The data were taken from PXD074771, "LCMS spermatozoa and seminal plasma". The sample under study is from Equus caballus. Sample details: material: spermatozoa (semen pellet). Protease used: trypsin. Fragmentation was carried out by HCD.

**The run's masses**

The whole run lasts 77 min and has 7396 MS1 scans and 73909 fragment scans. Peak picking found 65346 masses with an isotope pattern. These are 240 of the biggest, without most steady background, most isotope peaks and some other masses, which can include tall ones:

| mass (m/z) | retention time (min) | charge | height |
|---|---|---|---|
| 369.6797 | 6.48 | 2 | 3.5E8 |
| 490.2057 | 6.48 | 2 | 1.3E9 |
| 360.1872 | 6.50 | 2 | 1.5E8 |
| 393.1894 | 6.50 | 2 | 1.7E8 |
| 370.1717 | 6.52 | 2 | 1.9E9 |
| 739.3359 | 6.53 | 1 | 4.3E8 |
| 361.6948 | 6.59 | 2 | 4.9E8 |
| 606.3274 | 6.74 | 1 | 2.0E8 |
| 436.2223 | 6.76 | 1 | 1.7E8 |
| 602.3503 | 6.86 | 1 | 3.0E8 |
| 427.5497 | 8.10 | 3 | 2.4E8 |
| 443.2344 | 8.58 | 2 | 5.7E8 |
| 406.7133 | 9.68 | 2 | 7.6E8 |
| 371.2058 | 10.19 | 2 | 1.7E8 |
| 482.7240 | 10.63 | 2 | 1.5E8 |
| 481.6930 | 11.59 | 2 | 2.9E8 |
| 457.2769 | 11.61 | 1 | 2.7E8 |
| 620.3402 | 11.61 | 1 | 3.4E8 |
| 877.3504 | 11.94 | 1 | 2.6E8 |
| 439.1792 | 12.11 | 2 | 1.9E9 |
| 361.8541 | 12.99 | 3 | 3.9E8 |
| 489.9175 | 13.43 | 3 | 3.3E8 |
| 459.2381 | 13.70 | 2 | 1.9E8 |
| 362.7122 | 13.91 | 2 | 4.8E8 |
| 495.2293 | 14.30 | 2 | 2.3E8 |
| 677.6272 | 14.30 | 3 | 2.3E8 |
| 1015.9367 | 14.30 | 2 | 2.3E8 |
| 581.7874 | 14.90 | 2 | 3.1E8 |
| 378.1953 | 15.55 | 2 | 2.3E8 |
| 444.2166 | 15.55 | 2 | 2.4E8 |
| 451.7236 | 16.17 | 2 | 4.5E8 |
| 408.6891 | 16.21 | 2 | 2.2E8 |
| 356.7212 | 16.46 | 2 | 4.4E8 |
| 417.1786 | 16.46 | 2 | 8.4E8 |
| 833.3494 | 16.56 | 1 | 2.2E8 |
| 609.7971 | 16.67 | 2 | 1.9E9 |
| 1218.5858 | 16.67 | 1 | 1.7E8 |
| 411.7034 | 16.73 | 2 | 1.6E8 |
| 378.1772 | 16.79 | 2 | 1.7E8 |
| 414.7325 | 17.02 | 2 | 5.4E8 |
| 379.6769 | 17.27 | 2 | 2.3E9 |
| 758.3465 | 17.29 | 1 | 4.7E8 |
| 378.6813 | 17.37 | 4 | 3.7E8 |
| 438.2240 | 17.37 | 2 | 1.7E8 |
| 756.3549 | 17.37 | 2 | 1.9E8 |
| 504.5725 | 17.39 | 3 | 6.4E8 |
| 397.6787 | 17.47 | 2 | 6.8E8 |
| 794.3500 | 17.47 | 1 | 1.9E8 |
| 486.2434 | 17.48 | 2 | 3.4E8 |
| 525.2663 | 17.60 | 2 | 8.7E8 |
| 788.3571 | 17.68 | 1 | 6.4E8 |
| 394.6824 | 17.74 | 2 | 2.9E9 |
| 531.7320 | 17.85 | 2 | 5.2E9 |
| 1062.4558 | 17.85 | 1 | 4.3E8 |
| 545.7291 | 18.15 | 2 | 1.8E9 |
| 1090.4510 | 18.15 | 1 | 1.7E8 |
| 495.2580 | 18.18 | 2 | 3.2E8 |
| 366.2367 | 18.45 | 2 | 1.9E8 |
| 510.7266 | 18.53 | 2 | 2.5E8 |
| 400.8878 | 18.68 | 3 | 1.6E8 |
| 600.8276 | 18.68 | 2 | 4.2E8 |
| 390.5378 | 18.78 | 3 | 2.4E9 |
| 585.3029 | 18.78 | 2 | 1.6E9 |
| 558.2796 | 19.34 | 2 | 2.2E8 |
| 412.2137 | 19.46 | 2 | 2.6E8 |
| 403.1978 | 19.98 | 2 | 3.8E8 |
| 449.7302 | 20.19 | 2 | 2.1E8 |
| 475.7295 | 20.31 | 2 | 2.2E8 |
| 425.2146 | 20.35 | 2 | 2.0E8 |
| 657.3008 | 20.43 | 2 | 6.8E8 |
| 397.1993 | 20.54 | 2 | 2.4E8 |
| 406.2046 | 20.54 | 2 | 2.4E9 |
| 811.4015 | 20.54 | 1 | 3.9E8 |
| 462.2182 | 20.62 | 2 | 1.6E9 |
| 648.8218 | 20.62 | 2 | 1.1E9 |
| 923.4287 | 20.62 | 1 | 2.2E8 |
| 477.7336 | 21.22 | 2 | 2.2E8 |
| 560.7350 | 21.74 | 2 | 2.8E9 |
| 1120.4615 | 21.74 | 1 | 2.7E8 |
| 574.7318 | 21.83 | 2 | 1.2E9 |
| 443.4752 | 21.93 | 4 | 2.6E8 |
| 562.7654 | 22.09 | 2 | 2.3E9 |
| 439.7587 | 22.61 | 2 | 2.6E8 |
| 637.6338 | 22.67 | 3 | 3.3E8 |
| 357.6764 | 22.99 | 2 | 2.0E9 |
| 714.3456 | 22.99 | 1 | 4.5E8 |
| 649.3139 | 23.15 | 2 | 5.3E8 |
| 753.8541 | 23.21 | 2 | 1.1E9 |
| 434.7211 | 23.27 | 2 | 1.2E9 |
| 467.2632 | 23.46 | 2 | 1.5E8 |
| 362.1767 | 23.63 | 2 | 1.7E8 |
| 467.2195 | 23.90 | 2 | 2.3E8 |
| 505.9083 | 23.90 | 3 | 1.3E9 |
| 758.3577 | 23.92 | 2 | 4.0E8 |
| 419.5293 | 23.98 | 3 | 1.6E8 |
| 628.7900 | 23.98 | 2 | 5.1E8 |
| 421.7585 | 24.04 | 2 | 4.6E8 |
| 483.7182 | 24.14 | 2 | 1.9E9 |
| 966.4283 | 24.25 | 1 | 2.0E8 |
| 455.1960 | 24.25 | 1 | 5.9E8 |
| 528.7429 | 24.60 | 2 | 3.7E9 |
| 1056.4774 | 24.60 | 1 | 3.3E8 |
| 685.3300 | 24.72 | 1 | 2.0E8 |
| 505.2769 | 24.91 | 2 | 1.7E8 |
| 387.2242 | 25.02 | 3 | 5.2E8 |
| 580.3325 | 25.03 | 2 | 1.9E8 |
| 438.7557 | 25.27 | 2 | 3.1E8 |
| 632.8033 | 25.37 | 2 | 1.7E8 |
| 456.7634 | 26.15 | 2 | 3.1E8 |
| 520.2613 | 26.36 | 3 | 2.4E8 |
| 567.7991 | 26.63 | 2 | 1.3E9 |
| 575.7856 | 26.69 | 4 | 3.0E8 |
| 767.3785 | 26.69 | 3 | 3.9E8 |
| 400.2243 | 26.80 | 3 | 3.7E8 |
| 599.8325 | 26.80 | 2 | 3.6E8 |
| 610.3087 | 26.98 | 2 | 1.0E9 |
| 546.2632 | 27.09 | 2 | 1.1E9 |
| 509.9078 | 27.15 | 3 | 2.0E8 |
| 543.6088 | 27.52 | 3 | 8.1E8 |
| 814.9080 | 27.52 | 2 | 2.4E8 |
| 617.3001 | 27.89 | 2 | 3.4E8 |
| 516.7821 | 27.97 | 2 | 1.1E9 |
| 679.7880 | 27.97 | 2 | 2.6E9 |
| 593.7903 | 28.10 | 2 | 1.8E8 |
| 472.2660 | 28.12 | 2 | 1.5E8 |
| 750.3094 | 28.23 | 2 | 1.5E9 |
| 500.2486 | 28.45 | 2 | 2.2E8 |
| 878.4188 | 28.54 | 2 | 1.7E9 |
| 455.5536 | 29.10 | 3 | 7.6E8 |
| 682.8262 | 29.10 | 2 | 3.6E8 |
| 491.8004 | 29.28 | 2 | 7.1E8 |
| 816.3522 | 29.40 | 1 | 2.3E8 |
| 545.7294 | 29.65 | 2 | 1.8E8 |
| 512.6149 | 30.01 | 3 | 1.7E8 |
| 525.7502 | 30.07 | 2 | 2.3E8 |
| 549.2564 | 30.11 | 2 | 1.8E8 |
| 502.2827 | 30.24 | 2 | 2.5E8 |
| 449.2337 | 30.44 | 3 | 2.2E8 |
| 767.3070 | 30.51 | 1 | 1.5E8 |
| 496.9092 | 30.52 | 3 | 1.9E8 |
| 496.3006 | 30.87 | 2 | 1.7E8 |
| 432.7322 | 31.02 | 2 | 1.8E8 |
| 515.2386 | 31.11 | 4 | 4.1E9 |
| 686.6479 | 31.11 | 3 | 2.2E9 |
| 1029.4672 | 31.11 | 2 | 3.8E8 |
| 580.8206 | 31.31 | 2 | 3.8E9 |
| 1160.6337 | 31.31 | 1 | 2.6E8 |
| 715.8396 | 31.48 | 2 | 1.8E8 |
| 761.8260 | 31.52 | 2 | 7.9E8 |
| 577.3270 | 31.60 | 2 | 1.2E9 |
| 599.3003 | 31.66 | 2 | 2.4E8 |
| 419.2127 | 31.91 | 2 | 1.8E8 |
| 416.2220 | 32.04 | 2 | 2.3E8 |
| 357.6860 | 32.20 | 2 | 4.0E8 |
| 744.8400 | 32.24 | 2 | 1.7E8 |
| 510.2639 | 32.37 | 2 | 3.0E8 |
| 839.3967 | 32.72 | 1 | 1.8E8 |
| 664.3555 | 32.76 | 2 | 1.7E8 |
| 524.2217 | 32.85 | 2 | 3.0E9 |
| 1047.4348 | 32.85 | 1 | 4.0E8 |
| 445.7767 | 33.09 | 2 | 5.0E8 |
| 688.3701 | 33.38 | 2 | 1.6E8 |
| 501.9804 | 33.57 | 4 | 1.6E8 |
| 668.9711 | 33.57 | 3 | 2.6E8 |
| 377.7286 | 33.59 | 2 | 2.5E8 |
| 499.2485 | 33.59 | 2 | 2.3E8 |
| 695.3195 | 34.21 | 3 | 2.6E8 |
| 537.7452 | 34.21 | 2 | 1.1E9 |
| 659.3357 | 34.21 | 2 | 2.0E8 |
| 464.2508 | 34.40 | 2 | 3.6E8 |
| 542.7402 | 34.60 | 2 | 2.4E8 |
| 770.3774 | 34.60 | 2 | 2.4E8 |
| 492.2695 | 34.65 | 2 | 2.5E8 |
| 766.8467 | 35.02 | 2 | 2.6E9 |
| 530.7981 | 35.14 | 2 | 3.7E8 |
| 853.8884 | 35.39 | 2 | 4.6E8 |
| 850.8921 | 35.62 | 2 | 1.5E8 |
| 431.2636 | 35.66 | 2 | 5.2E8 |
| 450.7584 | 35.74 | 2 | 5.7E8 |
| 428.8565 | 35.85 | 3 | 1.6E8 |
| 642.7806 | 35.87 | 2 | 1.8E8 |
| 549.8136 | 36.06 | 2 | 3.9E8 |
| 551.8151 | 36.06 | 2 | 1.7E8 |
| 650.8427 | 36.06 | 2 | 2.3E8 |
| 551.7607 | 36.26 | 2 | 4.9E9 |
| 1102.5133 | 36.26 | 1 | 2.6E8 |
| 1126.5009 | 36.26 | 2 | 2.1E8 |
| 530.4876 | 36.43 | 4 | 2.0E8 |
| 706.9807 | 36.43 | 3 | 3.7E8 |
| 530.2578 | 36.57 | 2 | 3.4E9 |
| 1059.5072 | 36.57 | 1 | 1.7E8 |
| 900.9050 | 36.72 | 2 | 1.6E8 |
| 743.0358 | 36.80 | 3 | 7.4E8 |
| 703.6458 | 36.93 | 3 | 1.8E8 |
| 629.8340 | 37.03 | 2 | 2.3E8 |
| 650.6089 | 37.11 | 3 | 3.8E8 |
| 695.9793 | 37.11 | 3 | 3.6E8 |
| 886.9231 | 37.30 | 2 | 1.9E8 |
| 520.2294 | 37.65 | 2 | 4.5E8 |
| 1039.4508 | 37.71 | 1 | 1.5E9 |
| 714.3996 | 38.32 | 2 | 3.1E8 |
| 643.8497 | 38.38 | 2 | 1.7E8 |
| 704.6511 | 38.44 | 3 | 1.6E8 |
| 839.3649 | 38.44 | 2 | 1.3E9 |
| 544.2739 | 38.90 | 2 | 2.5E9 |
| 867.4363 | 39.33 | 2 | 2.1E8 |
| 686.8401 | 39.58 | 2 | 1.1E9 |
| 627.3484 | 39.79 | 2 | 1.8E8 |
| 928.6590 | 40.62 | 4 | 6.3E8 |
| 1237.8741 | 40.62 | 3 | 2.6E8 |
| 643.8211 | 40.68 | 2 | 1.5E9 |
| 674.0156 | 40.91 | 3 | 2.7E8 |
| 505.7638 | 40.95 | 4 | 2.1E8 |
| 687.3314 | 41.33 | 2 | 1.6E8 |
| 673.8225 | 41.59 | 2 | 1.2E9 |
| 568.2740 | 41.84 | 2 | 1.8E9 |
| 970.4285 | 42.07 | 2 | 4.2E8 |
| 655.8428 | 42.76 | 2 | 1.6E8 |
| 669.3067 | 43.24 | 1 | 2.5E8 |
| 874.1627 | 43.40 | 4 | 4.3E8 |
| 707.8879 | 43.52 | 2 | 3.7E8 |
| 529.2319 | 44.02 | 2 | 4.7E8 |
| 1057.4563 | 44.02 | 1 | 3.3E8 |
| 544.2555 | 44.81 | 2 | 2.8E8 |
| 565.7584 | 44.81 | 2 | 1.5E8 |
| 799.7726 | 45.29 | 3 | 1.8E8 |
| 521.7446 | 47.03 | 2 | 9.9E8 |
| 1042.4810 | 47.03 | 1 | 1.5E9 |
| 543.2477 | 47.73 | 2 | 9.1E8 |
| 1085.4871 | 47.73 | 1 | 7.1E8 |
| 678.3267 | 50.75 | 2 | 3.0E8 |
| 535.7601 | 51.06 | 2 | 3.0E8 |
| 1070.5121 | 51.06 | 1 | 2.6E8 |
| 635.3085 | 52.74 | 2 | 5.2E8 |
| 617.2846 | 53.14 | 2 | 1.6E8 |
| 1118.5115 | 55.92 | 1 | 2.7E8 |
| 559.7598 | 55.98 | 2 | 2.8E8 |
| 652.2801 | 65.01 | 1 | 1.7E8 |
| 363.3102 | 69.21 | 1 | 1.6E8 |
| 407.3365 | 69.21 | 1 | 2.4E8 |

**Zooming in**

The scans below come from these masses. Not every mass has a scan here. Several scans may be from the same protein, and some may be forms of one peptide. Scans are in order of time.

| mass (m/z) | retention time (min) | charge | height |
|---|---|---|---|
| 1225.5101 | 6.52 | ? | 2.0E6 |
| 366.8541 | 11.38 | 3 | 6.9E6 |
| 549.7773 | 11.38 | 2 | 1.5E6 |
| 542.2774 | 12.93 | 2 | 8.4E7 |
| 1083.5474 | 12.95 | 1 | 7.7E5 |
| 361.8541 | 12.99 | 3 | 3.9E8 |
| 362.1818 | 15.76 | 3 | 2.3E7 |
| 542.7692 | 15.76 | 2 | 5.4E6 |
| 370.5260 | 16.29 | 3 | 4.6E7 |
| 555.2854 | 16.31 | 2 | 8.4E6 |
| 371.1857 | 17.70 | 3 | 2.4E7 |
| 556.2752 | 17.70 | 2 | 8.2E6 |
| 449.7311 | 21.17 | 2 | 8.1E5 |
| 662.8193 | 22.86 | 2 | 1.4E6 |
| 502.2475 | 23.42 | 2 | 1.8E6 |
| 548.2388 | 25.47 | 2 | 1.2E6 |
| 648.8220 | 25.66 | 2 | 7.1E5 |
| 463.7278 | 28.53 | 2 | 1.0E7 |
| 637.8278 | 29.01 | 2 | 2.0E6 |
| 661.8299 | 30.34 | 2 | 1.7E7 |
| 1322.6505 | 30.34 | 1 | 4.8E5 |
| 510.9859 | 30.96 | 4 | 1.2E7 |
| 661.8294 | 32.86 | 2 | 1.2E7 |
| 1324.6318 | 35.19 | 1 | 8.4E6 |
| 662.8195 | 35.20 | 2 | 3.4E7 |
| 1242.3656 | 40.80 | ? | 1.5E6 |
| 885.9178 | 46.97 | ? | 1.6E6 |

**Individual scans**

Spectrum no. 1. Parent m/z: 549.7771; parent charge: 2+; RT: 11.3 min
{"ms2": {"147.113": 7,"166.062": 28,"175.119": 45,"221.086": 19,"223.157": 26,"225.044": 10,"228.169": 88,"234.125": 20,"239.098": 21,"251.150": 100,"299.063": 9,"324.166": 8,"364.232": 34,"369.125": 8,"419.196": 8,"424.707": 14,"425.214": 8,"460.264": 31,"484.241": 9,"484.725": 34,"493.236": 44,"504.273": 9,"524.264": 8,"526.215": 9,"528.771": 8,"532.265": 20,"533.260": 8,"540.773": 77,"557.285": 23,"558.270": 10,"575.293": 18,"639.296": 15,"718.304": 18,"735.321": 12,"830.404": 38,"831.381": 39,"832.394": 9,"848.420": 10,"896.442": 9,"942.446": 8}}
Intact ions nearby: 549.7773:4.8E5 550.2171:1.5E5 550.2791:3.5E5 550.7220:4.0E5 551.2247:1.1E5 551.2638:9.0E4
Leading candidate: LHLC(cam)N(deam)RER
Posterior probability: 99%
Protein: Kazal-like domain-containing protein (LOC102149479, A0A9L0S0X5)
Fragment matches:
- 175.119: y1
- 460.264: y3
- 575.293: y4
- 735.321: y5
- 424.707: y6^2
- 493.236: y7^2
- 251.150: b2
- 364.232: b3
- 524.264: b4
- 639.296: b5
- 557.285: y4-H2O
- 558.270: y4-NH3
- 718.304: y5-NH3
- 830.404: y6-H2O
- 831.381: y6-NH3
- 484.725: y7-NH3^2
- 223.157: a2
- 540.773: p-H2O^2

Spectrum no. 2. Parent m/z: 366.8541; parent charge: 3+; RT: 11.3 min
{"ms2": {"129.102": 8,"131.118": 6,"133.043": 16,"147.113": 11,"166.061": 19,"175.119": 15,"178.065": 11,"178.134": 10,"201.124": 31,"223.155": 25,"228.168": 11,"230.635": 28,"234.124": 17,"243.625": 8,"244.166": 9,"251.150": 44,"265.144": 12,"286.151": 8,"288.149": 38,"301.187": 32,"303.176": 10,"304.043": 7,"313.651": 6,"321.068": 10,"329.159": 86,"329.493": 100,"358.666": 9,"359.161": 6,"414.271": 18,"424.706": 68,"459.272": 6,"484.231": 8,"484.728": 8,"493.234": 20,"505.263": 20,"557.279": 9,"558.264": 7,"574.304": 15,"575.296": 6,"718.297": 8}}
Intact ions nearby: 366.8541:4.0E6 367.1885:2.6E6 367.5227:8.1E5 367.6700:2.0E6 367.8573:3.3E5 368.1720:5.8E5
The same neutral mass as scan 1, at another charge and at about the same time. The peaks in common include that scan's b2, y1, y6^2 and y7^2.
Leading candidate: LHLC(cam)N(deam)RER
Posterior probability: 99%
Protein: Kazal-like domain-containing protein (LOC102149479, A0A9L0S0X5)
Fragment matches:
- 175.119: y1
- 230.635: y3^2
- 288.149: y4^2
- 424.706: y6^2
- 493.234: y7^2
- 329.159: y7^3
- 251.150: b2
- 286.151: y2-H2O
- 557.279: y4-H2O
- 558.264: y4-NH3
- 718.297: y5-NH3
- 359.161: y5-H2O^2
- 484.231: y7-H2O^2
- 223.155: a2
- 133.043: imm C(cam)
- 329.493: y7^3 isotope
- 484.728: y7-H2O^2 isotope

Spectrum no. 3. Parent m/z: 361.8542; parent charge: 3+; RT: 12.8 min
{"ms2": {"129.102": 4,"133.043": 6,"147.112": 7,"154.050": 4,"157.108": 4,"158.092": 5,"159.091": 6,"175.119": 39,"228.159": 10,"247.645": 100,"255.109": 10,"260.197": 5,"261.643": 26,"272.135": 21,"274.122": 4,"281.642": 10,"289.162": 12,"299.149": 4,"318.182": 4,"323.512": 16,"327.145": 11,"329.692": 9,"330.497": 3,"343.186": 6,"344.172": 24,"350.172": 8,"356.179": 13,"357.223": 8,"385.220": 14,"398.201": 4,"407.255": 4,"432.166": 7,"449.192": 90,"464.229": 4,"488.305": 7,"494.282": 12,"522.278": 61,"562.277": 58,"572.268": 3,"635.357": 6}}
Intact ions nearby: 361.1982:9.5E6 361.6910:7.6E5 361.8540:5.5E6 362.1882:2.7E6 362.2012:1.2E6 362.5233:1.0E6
Leading candidate: DRLHLC(cam)NR
Posterior probability: 99%
Protein: Kazal-like domain-containing protein (LOC102149479, A0A9L0S0X5)
Fragment matches:
- 175.119: y1
- 289.162: y2
- 449.192: y3
- 562.277: y4
- 281.642: y4^2
- 350.172: y5^2
- 323.512: y7^3
- 272.135: b2
- 385.220: b3
- 522.278: b4
- 261.643: b4^2
- 635.357: b5
- 318.182: b5^2
- 398.201: b6^2
- 157.108: y1-H2O
- 158.092: y1-NH3
- 432.166: y3-NH3
- 255.109: b2-NH3
- 357.223: a3
- 494.282: a4
- 356.179: p-NH3^3
- 274.122: int(LC(cam))
- 133.043: imm C(cam)

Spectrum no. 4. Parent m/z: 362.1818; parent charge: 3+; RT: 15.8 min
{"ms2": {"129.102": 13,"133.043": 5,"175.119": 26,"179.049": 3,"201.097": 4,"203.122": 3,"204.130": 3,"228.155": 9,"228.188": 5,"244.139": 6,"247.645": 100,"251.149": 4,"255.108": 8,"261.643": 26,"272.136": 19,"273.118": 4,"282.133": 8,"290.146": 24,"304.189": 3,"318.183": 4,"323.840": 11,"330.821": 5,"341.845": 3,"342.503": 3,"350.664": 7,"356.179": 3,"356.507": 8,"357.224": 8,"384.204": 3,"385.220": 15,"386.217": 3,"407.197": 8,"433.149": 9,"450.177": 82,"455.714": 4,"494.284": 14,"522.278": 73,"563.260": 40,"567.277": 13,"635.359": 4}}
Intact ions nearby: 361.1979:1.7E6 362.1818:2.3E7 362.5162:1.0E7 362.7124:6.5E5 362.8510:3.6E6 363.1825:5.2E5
Compared with scan 3, this peptide measures about 0.98 Da heavier. The peaks in common include that scan's b2, b3, b4, b4^2, b5, b5^2 and y1. Shifted by that mass, divided by the ion's charge: scan 3's y2 to 290.146, y3 to 450.177, y4 to 563.260, y4^2 to 282.133, y5^2 to 350.664.
Leading candidate: DRLHLC(cam)N(deam)R
Posterior probability: 99%
Protein: Kazal-like domain-containing protein (LOC102149479, A0A9L0S0X5)
Fragment matches:
- 175.119: y1
- 290.146: y2
- 450.177: y3
- 563.260: y4
- 282.133: y4^2
- 350.664: y5^2
- 323.840: y7^3
- 272.136: b2
- 385.220: b3
- 522.278: b4
- 261.643: b4^2
- 635.359: b5
- 318.183: b5^2
- 455.714: b7^2
- 273.118: y2-NH3
- 433.149: y3-NH3
- 255.108: b2-NH3
- 244.139: a2
- 357.224: a3
- 494.284: a4
- 356.179: p-H2O^3
- 356.507: p-NH3^3
- 251.149: int(LH)
- 133.043: imm C(cam)

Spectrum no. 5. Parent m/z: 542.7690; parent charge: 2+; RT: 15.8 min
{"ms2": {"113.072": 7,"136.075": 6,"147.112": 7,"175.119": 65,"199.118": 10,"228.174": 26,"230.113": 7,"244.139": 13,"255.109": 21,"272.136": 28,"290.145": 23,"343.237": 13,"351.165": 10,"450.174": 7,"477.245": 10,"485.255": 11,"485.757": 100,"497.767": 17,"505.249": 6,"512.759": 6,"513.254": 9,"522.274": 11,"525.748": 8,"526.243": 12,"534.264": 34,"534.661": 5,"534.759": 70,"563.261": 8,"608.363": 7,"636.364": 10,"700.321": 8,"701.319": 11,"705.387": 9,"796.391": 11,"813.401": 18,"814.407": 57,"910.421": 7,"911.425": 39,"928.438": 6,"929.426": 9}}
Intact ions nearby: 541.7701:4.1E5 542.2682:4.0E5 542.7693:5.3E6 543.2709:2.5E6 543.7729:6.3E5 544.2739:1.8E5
Same neutral mass as scan 4, in a different charge state and at about the same time. Recurring here: that scan's b2, b4, y1, y2, y3 and y4.
Leading candidate: DRLHLC(cam)N(deam)R
Posterior probability: 99%
Protein: Kazal-like domain-containing protein (LOC102149479, A0A9L0S0X5)
Fragment matches:
- 175.119: y1
- 290.145: y2
- 450.174: y3
- 563.261: y4
- 700.321: y5
- 813.401: y6
- 485.255: y7^2
- 272.136: b2
- 522.274: b4
- 910.421: b7
- 255.109: b2-NH3
- 505.249: b4-NH3
- 244.139: a2
- 534.264: p-NH3^2

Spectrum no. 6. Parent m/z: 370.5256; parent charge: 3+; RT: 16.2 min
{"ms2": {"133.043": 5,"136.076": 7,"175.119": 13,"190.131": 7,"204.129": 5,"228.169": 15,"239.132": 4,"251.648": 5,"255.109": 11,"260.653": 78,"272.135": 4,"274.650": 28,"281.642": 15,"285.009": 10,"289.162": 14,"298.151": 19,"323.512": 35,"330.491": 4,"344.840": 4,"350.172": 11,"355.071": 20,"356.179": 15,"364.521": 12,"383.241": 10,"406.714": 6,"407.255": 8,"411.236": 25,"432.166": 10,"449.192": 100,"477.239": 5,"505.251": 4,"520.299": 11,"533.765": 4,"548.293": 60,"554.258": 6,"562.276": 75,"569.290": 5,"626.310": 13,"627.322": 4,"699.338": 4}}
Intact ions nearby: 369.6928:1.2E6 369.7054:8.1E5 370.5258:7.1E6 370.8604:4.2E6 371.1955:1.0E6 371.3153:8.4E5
Compared with scan 3, this peptide measures about 26.01 Da heavier. The peaks in common include that scan's y1, y2, y3, y4, y4^2, y5^2 and y7^3. Shifted by that mass, divided by the ion's charge: scan 3's b2 to 298.151, b3 to 411.236, b4 to 548.293, b4^2 to 274.650.
Leading candidate: (+26)-DRLHLC(cam)NR
Posterior probability: 85%
Protein: Kazal-like domain-containing protein (LOC102149479, A0A9L0S0X5)
Fragment matches:
- 175.119: y1
- 289.162: y2
- 449.192: y3
- 562.276: y4
- 281.642: y4^2
- 699.338: y5
- 350.172: y5^2
- 406.714: y6^2
- 323.512: y7^3
- 298.151: b2
- 411.236: b3
- 548.293: b4
- 274.650: b4^2
- 272.135: y2-NH3
- 432.166: y3-NH3
- 383.241: a3
- 520.299: a4
- 364.521: p-H2O^3
- 133.043: imm C(cam)

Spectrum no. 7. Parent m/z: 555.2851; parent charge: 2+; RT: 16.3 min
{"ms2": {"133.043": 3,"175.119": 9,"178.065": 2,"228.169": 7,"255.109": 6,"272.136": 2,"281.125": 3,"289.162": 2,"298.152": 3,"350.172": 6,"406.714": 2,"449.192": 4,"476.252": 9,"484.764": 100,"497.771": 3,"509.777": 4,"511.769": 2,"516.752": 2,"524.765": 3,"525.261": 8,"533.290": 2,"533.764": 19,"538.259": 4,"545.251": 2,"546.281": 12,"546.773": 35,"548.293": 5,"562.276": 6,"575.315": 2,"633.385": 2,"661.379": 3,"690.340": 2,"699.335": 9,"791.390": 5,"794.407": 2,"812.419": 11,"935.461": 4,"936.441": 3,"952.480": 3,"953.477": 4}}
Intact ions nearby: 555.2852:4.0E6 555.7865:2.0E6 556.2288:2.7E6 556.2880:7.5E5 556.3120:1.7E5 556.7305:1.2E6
The same neutral mass as scan 6, in a different charge state and at about the same time. The peaks in common include scan 6's b4, y1, y2, y3, y4, y5, y5^2 and y6^2.
Leading candidate: (+26)-DRLHLC(cam)NR
Posterior probability: 85%
Protein: Kazal-like domain-containing protein (LOC102149479, A0A9L0S0X5)
Fragment matches:
- 175.119: y1
- 289.162: y2
- 449.192: y3
- 562.276: y4
- 699.335: y5
- 350.172: y5^2
- 812.419: y6
- 406.714: y6^2
- 484.764: y7^2
- 298.152: b2
- 548.293: b4
- 661.379: b5
- 272.136: y2-NH3
- 545.251: y4-NH3
- 476.252: y7-NH3^2
- 281.125: b2-NH3
- 633.385: a5
- 546.281: p-H2O^2
- 546.773: p-NH3^2
- 133.043: imm C(cam)

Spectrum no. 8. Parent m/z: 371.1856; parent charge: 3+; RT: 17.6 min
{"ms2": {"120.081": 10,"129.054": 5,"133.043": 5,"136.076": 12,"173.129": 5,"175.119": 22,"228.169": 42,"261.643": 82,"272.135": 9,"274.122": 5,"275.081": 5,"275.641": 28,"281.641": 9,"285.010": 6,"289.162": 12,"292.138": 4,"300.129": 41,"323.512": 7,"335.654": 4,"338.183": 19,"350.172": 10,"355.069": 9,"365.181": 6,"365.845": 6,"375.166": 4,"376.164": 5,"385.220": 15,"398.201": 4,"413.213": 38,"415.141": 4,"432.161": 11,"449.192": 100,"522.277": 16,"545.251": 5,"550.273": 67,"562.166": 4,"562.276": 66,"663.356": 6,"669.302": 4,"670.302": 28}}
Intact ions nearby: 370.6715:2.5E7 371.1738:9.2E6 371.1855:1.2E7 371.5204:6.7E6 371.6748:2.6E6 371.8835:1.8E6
Compared with scan 3, this peptide measures about 27.99 Da heavier. The peaks in common include scan 3's y1, y2, y3, y4, y4^2, y5^2 and y7^3. Moved by the same mass, divided by the ion's charge: that scan's b2 to 300.129, b3 to 413.213, b4 to 550.273, b4^2 to 275.641, b5 to 663.356.
Leading candidate: (fo)-DRLHLC(cam)NR
Posterior probability: 85%
Protein: Kazal-like domain-containing protein (LOC102149479, A0A9L0S0X5)
Fragment matches:
- 175.119: y1
- 289.162: y2
- 449.192: y3
- 562.276: y4
- 281.641: y4^2
- 350.172: y5^2
- 323.512: y7^3
- 300.129: b2
- 413.213: b3
- 550.273: b4
- 275.641: b4^2
- 663.356: b5
- 432.161: y3-NH3
- 545.251: y4-NH3
- 398.201: y6-NH3^2
- 272.135: a2
- 385.220: a3
- 522.277: a4
- 365.181: p-H2O^3
- 274.122: int(LC(cam))
- 275.081: int(C(cam)N)
- 133.043: imm C(cam)

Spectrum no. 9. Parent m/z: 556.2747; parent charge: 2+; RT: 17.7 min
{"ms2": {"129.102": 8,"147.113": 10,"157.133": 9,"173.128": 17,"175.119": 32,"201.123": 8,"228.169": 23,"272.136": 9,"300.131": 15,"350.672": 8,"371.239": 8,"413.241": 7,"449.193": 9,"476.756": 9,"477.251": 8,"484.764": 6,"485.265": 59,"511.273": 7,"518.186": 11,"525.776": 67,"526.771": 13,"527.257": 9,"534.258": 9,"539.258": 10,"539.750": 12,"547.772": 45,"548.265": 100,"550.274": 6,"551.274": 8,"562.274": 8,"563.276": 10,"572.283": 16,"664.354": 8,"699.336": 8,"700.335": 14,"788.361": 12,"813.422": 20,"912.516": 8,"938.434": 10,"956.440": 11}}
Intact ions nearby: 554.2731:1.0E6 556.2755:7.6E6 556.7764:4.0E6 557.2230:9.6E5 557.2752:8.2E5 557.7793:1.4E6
Same neutral mass as scan 8, at another charge and at about the same time. The peaks in common include scan 8's b2, b4, y1, y3 and y4.
Leading candidate: (fo)-DRLHLC(cam)NR
Posterior probability: 75%
Protein: Kazal-like domain-containing protein (LOC102149479, A0A9L0S0X5), if the peptide is right
Fragment matches:
- 175.119: y1
- 449.193: y3
- 562.274: y4
- 699.336: y5
- 484.764: y7^2
- 300.131: b2
- 550.274: b4
- 272.136: a2

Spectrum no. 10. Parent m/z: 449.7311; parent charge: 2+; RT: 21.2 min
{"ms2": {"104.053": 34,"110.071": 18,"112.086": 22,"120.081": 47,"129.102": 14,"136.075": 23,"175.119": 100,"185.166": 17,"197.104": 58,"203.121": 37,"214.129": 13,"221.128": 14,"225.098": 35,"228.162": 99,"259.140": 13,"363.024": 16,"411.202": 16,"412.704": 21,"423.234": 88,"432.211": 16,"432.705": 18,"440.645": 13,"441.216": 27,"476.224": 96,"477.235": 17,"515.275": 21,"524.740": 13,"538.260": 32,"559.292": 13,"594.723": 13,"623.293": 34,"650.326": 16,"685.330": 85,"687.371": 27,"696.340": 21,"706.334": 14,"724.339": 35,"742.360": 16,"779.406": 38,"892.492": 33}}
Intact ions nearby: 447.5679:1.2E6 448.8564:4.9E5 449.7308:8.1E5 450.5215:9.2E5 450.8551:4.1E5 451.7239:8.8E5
Leading candidate: GRFDFTR
Posterior probability: 99%
Protein: Kazal-like domain-containing protein (LOC102149479, A0A9L0S0X5)
Fragment matches:
- 175.119: y1
- 423.234: y3
- 538.260: y4
- 685.330: y5
- 214.129: b2
- 476.224: b4
- 623.293: b5
- 724.339: b6
- 259.140: y2-NH3
- 412.704: y6-NH3^2
- 197.104: b2-NH3
- 706.334: b6-H2O
- 696.340: a6
- 441.216: p-NH3^2
- 112.086: imm R-NH3
- 120.081: imm F

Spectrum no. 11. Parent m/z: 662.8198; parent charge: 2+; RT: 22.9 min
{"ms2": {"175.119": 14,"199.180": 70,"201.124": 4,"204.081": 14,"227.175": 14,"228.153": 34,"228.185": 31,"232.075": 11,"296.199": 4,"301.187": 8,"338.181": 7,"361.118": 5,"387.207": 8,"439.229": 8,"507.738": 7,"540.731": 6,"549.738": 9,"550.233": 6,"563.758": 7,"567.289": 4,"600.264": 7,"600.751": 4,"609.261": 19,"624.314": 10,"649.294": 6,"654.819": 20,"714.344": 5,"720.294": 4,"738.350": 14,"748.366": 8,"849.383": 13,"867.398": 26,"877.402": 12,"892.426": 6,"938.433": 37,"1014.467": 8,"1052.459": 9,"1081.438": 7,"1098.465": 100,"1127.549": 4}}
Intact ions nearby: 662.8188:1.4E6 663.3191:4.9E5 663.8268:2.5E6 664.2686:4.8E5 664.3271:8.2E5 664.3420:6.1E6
Leading candidate: LIC(cam)AT(fo)NGQTYR
Posterior probability: 90%
Protein: Kazal-like domain-containing protein (LOC102149479, A0A9L0S0X5)
Fragment matches:
- 175.119: y1
- 338.181: y2
- 439.229: y3
- 567.289: y4
- 624.314: y5
- 738.350: y6
- 867.398: y7
- 938.433: y8
- 1098.465: y9
- 549.738: y9^2
- 227.175: b2
- 387.207: b3
- 849.383: y7-H2O
- 1081.438: y9-NH3
- 540.731: y9-H2O^2
- 199.180: a2
- 204.081: int(C(cam)A-CO)
- 232.075: int(C(cam)A)
- 361.118: int(C(cam)AT(fo))

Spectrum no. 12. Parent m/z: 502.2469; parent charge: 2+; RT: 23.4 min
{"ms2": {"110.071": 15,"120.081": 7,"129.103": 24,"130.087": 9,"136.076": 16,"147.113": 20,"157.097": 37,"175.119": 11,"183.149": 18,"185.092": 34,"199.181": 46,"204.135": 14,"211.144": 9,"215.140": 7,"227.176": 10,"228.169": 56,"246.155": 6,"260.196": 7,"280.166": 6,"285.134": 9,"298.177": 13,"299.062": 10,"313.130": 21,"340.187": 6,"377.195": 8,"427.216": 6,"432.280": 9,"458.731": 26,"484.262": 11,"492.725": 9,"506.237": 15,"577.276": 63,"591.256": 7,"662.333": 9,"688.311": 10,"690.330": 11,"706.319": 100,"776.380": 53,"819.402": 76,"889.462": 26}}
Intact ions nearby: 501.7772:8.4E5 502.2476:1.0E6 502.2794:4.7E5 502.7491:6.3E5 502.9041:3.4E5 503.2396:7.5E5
Leading candidate: SPLEAEMAR
Posterior probability: 99%
Protein: L antigen family member 3 (LOC100630589, A0A3Q2H5R3)
Fragment matches:
- 175.119: y1
- 246.155: y2
- 377.195: y3
- 506.237: y4
- 577.276: y5
- 706.319: y6
- 819.402: y7
- 458.731: y8^2
- 185.092: b2
- 298.177: b3
- 427.216: b4
- 688.311: y6-H2O
- 280.166: b3-H2O
- 157.097: a2
- 183.149: int(PL-CO)
- 211.144: int(PL)
- 340.187: int(PLE)

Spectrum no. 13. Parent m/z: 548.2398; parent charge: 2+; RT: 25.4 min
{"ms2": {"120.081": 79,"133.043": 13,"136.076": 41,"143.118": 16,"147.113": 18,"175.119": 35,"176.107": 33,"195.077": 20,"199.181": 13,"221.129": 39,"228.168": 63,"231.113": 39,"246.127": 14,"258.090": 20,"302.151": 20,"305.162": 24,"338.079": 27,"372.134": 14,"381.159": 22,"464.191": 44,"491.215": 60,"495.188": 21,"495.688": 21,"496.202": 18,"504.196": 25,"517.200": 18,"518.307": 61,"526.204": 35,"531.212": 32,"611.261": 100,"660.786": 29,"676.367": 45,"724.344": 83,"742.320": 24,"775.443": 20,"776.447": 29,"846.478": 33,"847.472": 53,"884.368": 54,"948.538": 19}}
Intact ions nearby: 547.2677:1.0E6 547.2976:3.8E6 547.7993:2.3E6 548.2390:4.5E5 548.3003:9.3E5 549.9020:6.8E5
Leading candidate: NPC(cam)IFC(cam)RE
Posterior probability: 99%
Protein: Kazal-like domain-containing protein (LOC102149479, A0A9L0S0X5)
Fragment matches:
- 464.191: y3
- 611.261: y4
- 724.344: y5
- 884.368: y6
- 491.215: y7^2
- 372.134: b3
- 195.077: b2-NH3
- 120.081: imm F
- 133.043: imm C(cam)

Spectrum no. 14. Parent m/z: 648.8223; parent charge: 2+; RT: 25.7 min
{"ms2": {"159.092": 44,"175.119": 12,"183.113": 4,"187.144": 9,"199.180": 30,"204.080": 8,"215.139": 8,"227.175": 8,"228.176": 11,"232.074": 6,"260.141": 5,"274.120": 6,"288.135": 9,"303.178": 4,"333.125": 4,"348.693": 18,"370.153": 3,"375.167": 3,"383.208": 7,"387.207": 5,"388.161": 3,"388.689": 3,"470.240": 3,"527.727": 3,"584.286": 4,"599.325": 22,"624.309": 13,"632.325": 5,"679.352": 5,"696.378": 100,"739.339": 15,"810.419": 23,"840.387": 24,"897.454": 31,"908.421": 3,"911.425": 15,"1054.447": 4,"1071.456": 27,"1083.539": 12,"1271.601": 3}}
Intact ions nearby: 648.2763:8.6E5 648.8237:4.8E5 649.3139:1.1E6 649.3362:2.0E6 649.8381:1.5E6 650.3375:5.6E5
Compared with scan 11, the neutral mass is about 27.99 Da lighter. Recurring here: that scan's b2, b3, y1 and y5.
Leading candidate: LIC(cam)ATNGQTYR
Posterior probability: 90%
Protein: Kazal-like domain-containing protein (LOC102149479, A0A9L0S0X5)
Fragment matches:
- 175.119: y1
- 624.309: y5
- 227.175: b2
- 387.207: b3
- 840.387: b8-H2O
- 199.180: a2
Apparently also in the isolation window: ITWSNPPAQGAR (2+), giving b2 215.139, y3 303.178, y6 599.325, y7 696.378, y8 810.419, y9 897.454, y10 1083.539

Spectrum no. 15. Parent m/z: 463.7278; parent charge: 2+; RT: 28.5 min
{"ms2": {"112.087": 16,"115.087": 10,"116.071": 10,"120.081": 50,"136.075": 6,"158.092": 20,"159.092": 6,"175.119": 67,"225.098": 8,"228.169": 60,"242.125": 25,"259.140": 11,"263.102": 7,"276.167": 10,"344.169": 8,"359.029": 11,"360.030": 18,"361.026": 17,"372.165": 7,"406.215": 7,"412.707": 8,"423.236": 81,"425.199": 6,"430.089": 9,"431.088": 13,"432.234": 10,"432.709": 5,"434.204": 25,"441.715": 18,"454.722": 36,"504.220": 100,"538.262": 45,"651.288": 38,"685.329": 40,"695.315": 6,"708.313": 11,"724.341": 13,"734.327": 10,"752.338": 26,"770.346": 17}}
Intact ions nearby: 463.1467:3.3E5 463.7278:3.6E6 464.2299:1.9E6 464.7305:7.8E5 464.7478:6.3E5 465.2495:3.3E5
Compared with scan 10, the neutral mass is about 27.99 Da heavier. Recurring here: that scan's y1, y3, y4 and y5. Moved by the same mass: that scan's b2 to 242.125, b4 to 504.220, b5 to 651.288, b6 to 752.338.
Leading candidate: (fo)-GRFDFTR
Posterior probability: 90%
Protein: Kazal-like domain-containing protein (LOC102149479, A0A9L0S0X5)
Fragment matches:
- 175.119: y1
- 276.167: y2
- 423.236: y3
- 538.262: y4
- 685.329: y5
- 242.125: b2
- 504.220: b4
- 651.288: b5
- 752.338: b6
- 158.092: y1-NH3
- 259.140: y2-NH3
- 412.707: y6-NH3^2
- 225.098: b2-NH3
- 372.165: b3-NH3
- 734.327: b6-H2O
- 724.341: a6
- 454.722: p-H2O^2
- 263.102: int(FD)
- 112.087: imm R-NH3
- 120.081: imm F

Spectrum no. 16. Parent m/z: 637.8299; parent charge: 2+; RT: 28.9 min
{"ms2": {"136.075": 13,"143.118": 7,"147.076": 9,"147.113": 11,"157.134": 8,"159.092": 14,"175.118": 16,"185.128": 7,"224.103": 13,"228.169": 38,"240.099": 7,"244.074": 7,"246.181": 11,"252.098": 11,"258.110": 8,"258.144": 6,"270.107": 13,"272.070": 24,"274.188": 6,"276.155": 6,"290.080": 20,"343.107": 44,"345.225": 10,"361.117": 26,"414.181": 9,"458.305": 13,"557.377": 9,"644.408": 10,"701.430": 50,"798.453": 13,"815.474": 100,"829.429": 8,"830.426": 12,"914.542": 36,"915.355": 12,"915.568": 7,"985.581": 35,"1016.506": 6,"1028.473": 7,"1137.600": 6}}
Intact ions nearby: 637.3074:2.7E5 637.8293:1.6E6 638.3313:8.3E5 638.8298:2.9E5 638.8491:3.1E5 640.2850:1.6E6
Leading candidate: EC(cam)AVNGSVLAVR
Posterior probability: 99%
Protein: L antigen family member 3 (LOC100630589, A0A3Q2H5R3)
Fragment matches:
- 175.118: y1
- 274.188: y2
- 345.225: y3
- 458.305: y4
- 557.377: y5
- 644.408: y6
- 701.430: y7
- 815.474: y8
- 914.542: y9
- 985.581: y10
- 290.080: b2
- 361.117: b3
- 798.453: y8-NH3
- 272.070: b2-H2O
- 343.107: b3-H2O
- 157.134: int(LA-CO)
- 185.128: int(LA)

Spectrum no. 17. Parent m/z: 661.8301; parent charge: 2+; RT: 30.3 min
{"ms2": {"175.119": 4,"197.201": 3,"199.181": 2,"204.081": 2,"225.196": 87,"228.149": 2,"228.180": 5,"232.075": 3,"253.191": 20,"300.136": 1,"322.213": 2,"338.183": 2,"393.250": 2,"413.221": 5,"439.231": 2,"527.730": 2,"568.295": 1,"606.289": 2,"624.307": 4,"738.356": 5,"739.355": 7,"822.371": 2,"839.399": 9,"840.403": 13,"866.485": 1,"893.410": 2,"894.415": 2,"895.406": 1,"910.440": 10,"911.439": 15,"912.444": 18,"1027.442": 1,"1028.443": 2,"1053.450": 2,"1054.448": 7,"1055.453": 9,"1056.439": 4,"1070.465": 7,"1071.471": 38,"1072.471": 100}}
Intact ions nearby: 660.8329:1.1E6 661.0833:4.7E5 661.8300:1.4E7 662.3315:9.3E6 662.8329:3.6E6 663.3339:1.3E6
Relative to scan 14, the neutral mass is about 26.02 Da heavier. Shared peaks include that scan's y1 and y5. Shifted by that mass: scan 14's b2 to 253.191, b3 to 413.221.
Leading candidate: (+26)-LIC(cam)ATNGQTYR
Posterior probability: 90%
Protein: Kazal-like domain-containing protein (LOC102149479, A0A9L0S0X5)
Fragment matches:
- 175.119: y1
- 338.183: y2
- 439.231: y3
- 624.307: y5
- 738.356: y6
- 839.399: y7
- 910.440: y8
- 1070.465: y9
- 253.191: b2
- 413.221: b3
- 606.289: y5-H2O
- 822.371: y7-NH3
- 893.410: y8-NH3
- 1053.450: y9-NH3
- 739.355: b7-NH3
- 225.196: a2
- 204.081: int(C(cam)A-CO)
- 232.075: int(C(cam)A)

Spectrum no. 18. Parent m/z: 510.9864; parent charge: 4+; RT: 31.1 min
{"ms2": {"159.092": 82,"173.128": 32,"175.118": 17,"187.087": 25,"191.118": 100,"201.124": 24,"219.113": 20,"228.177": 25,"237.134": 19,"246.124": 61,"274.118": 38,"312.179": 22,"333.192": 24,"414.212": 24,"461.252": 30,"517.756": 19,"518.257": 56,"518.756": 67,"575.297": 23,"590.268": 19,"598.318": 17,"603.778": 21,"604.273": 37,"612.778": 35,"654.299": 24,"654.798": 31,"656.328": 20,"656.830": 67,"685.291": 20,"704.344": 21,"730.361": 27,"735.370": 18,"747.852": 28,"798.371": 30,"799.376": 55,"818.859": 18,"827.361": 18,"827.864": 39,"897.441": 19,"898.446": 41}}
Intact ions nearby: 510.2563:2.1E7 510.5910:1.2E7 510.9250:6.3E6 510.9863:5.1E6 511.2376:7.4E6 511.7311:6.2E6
Leading candidate: no confident match

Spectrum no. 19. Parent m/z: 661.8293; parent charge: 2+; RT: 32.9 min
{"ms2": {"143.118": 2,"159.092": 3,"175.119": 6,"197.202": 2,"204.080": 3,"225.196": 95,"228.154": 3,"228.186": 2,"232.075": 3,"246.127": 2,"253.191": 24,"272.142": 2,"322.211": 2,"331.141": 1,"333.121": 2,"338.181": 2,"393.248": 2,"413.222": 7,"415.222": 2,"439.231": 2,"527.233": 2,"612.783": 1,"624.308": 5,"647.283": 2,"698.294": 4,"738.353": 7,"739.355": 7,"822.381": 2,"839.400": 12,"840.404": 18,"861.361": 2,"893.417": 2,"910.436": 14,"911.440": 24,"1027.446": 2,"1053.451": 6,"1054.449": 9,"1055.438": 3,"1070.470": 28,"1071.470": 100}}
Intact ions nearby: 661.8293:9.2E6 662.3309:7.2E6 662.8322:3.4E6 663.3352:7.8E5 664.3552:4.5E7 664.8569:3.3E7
The same precursor as scan 17, but 3 min later. Shared peaks include that scan's y1, y2, y3, y5, y6, y7, y8 and y9.
Leading candidate: (+26)-LIC(cam)ATNGQTYR
Posterior probability: 85%
Protein: Kazal-like domain-containing protein (LOC102149479, A0A9L0S0X5)
Fragment matches:
- 175.119: y1
- 338.181: y2
- 439.231: y3
- 624.308: y5
- 738.353: y6
- 839.400: y7
- 910.436: y8
- 1070.470: y9
- 253.191: b2
- 413.222: b3
- 822.381: y7-NH3
- 893.417: y8-NH3
- 1053.451: y9-NH3
- 225.196: a2
- 204.080: int(C(cam)A-CO)
- 232.075: int(C(cam)A)
- 333.121: int(C(cam)AT)

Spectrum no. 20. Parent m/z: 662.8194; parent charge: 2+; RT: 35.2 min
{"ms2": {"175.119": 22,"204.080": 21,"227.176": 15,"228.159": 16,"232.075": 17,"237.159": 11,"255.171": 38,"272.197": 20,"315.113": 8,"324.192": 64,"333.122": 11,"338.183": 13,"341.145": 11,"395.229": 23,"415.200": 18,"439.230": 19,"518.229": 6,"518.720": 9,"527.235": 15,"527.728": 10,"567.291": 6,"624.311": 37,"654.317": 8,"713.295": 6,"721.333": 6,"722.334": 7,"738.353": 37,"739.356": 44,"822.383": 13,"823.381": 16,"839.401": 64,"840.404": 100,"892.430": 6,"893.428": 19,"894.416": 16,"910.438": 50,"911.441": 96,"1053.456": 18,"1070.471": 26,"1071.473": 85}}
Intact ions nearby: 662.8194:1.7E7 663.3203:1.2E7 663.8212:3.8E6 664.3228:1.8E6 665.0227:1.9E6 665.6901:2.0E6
The same precursor as scan 11, but 12 min later. A modification may sit on another residue here, which would move the fragments between the two sites. Shared peaks include scan 11's y1, y2, y3, y4, y5 and y6.
Leading candidate: (fo)-LIC(cam)ATNGQTYR
Posterior probability: 85%
Protein: Kazal-like domain-containing protein (LOC102149479, A0A9L0S0X5)
Fragment matches:
- 175.119: y1
- 338.183: y2
- 439.230: y3
- 567.291: y4
- 624.311: y5
- 738.353: y6
- 839.401: y7
- 910.438: y8
- 1070.471: y9
- 255.171: b2
- 415.200: b3
- 721.333: y6-NH3
- 822.383: y7-NH3
- 892.430: y8-H2O
- 237.159: b2-H2O
- 227.176: a2
- 204.080: int(C(cam)A-CO)
- 232.075: int(C(cam)A)
- 315.113: int(C(cam)AT-H2O)
- 333.122: int(C(cam)AT)

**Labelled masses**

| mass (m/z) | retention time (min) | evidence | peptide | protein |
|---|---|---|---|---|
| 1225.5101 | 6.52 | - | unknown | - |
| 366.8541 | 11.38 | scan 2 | LHLC(cam)N(deam)RER | Kazal-like domain-containing protein (A0A9L0S0X5) |
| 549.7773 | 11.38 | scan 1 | LHLC(cam)N(deam)RER | Kazal-like domain-containing protein (A0A9L0S0X5) |
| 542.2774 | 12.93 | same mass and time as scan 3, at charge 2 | DRLHLC(cam)NR | Kazal-like domain-containing protein (A0A9L0S0X5) |
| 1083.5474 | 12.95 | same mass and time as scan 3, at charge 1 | DRLHLC(cam)NR | Kazal-like domain-containing protein (A0A9L0S0X5) |
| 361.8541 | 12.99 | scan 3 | DRLHLC(cam)NR | Kazal-like domain-containing protein (A0A9L0S0X5) |
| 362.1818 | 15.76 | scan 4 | DRLHLC(cam)N(deam)R | Kazal-like domain-containing protein (A0A9L0S0X5) |
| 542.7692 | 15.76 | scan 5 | DRLHLC(cam)N(deam)R | Kazal-like domain-containing protein (A0A9L0S0X5) |
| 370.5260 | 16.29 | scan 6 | (+26)-DRLHLC(cam)NR | Kazal-like domain-containing protein (A0A9L0S0X5) |
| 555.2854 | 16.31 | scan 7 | (+26)-DRLHLC(cam)NR | Kazal-like domain-containing protein (A0A9L0S0X5) |
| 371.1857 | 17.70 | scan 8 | (fo)-DRLHLC(cam)NR | Kazal-like domain-containing protein (A0A9L0S0X5) |
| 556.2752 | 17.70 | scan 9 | (fo)-DRLHLC(cam)NR (uncertain) | Kazal-like domain-containing protein (A0A9L0S0X5), if the peptide is right |
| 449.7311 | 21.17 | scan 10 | GRFDFTR | Kazal-like domain-containing protein (A0A9L0S0X5) |
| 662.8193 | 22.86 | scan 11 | LIC(cam)AT(fo)NGQTYR | Kazal-like domain-containing protein (A0A9L0S0X5) |
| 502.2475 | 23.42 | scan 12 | SPLEAEMAR | L antigen family member 3 (A0A3Q2H5R3) |
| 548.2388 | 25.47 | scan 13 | NPC(cam)IFC(cam)RE | Kazal-like domain-containing protein (A0A9L0S0X5) |
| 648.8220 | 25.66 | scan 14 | LIC(cam)ATNGQTYR | Kazal-like domain-containing protein (A0A9L0S0X5) |
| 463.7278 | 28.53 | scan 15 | (fo)-GRFDFTR | Kazal-like domain-containing protein (A0A9L0S0X5) |
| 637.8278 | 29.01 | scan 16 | EC(cam)AVNGSVLAVR | L antigen family member 3 (A0A3Q2H5R3) |
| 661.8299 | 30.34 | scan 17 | (+26)-LIC(cam)ATNGQTYR | Kazal-like domain-containing protein (A0A9L0S0X5) |
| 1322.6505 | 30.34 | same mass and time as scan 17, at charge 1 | (+26)-LIC(cam)ATNGQTYR | Kazal-like domain-containing protein (A0A9L0S0X5) |
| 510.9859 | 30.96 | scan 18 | unknown | - |
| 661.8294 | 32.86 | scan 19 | (+26)-LIC(cam)ATNGQTYR | Kazal-like domain-containing protein (A0A9L0S0X5) |
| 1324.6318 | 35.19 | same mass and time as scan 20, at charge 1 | (fo)-LIC(cam)ATNGQTYR | Kazal-like domain-containing protein (A0A9L0S0X5) |
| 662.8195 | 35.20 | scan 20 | (fo)-LIC(cam)ATNGQTYR | Kazal-like domain-containing protein (A0A9L0S0X5) |
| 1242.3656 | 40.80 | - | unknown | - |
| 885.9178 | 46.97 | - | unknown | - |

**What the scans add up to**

- Scans 1, 2, 3, 4, 5, 6, 7, 8, 10, 11, 13, 14, 15, 17, 19 and 20: 5 peptides of Kazal-like domain-containing protein (LOC102149479, A0A9L0S0X5). These scans cover residues 40-49, 51-69 and 75-81 of its 85 residues. Scan 9 may belong here too.
- Scans 12 and 16: 2 peptides of L antigen family member 3 (LOC100630589, A0A3Q2H5R3). These scans cover residues 135-143 and 160-171 of its 210 residues.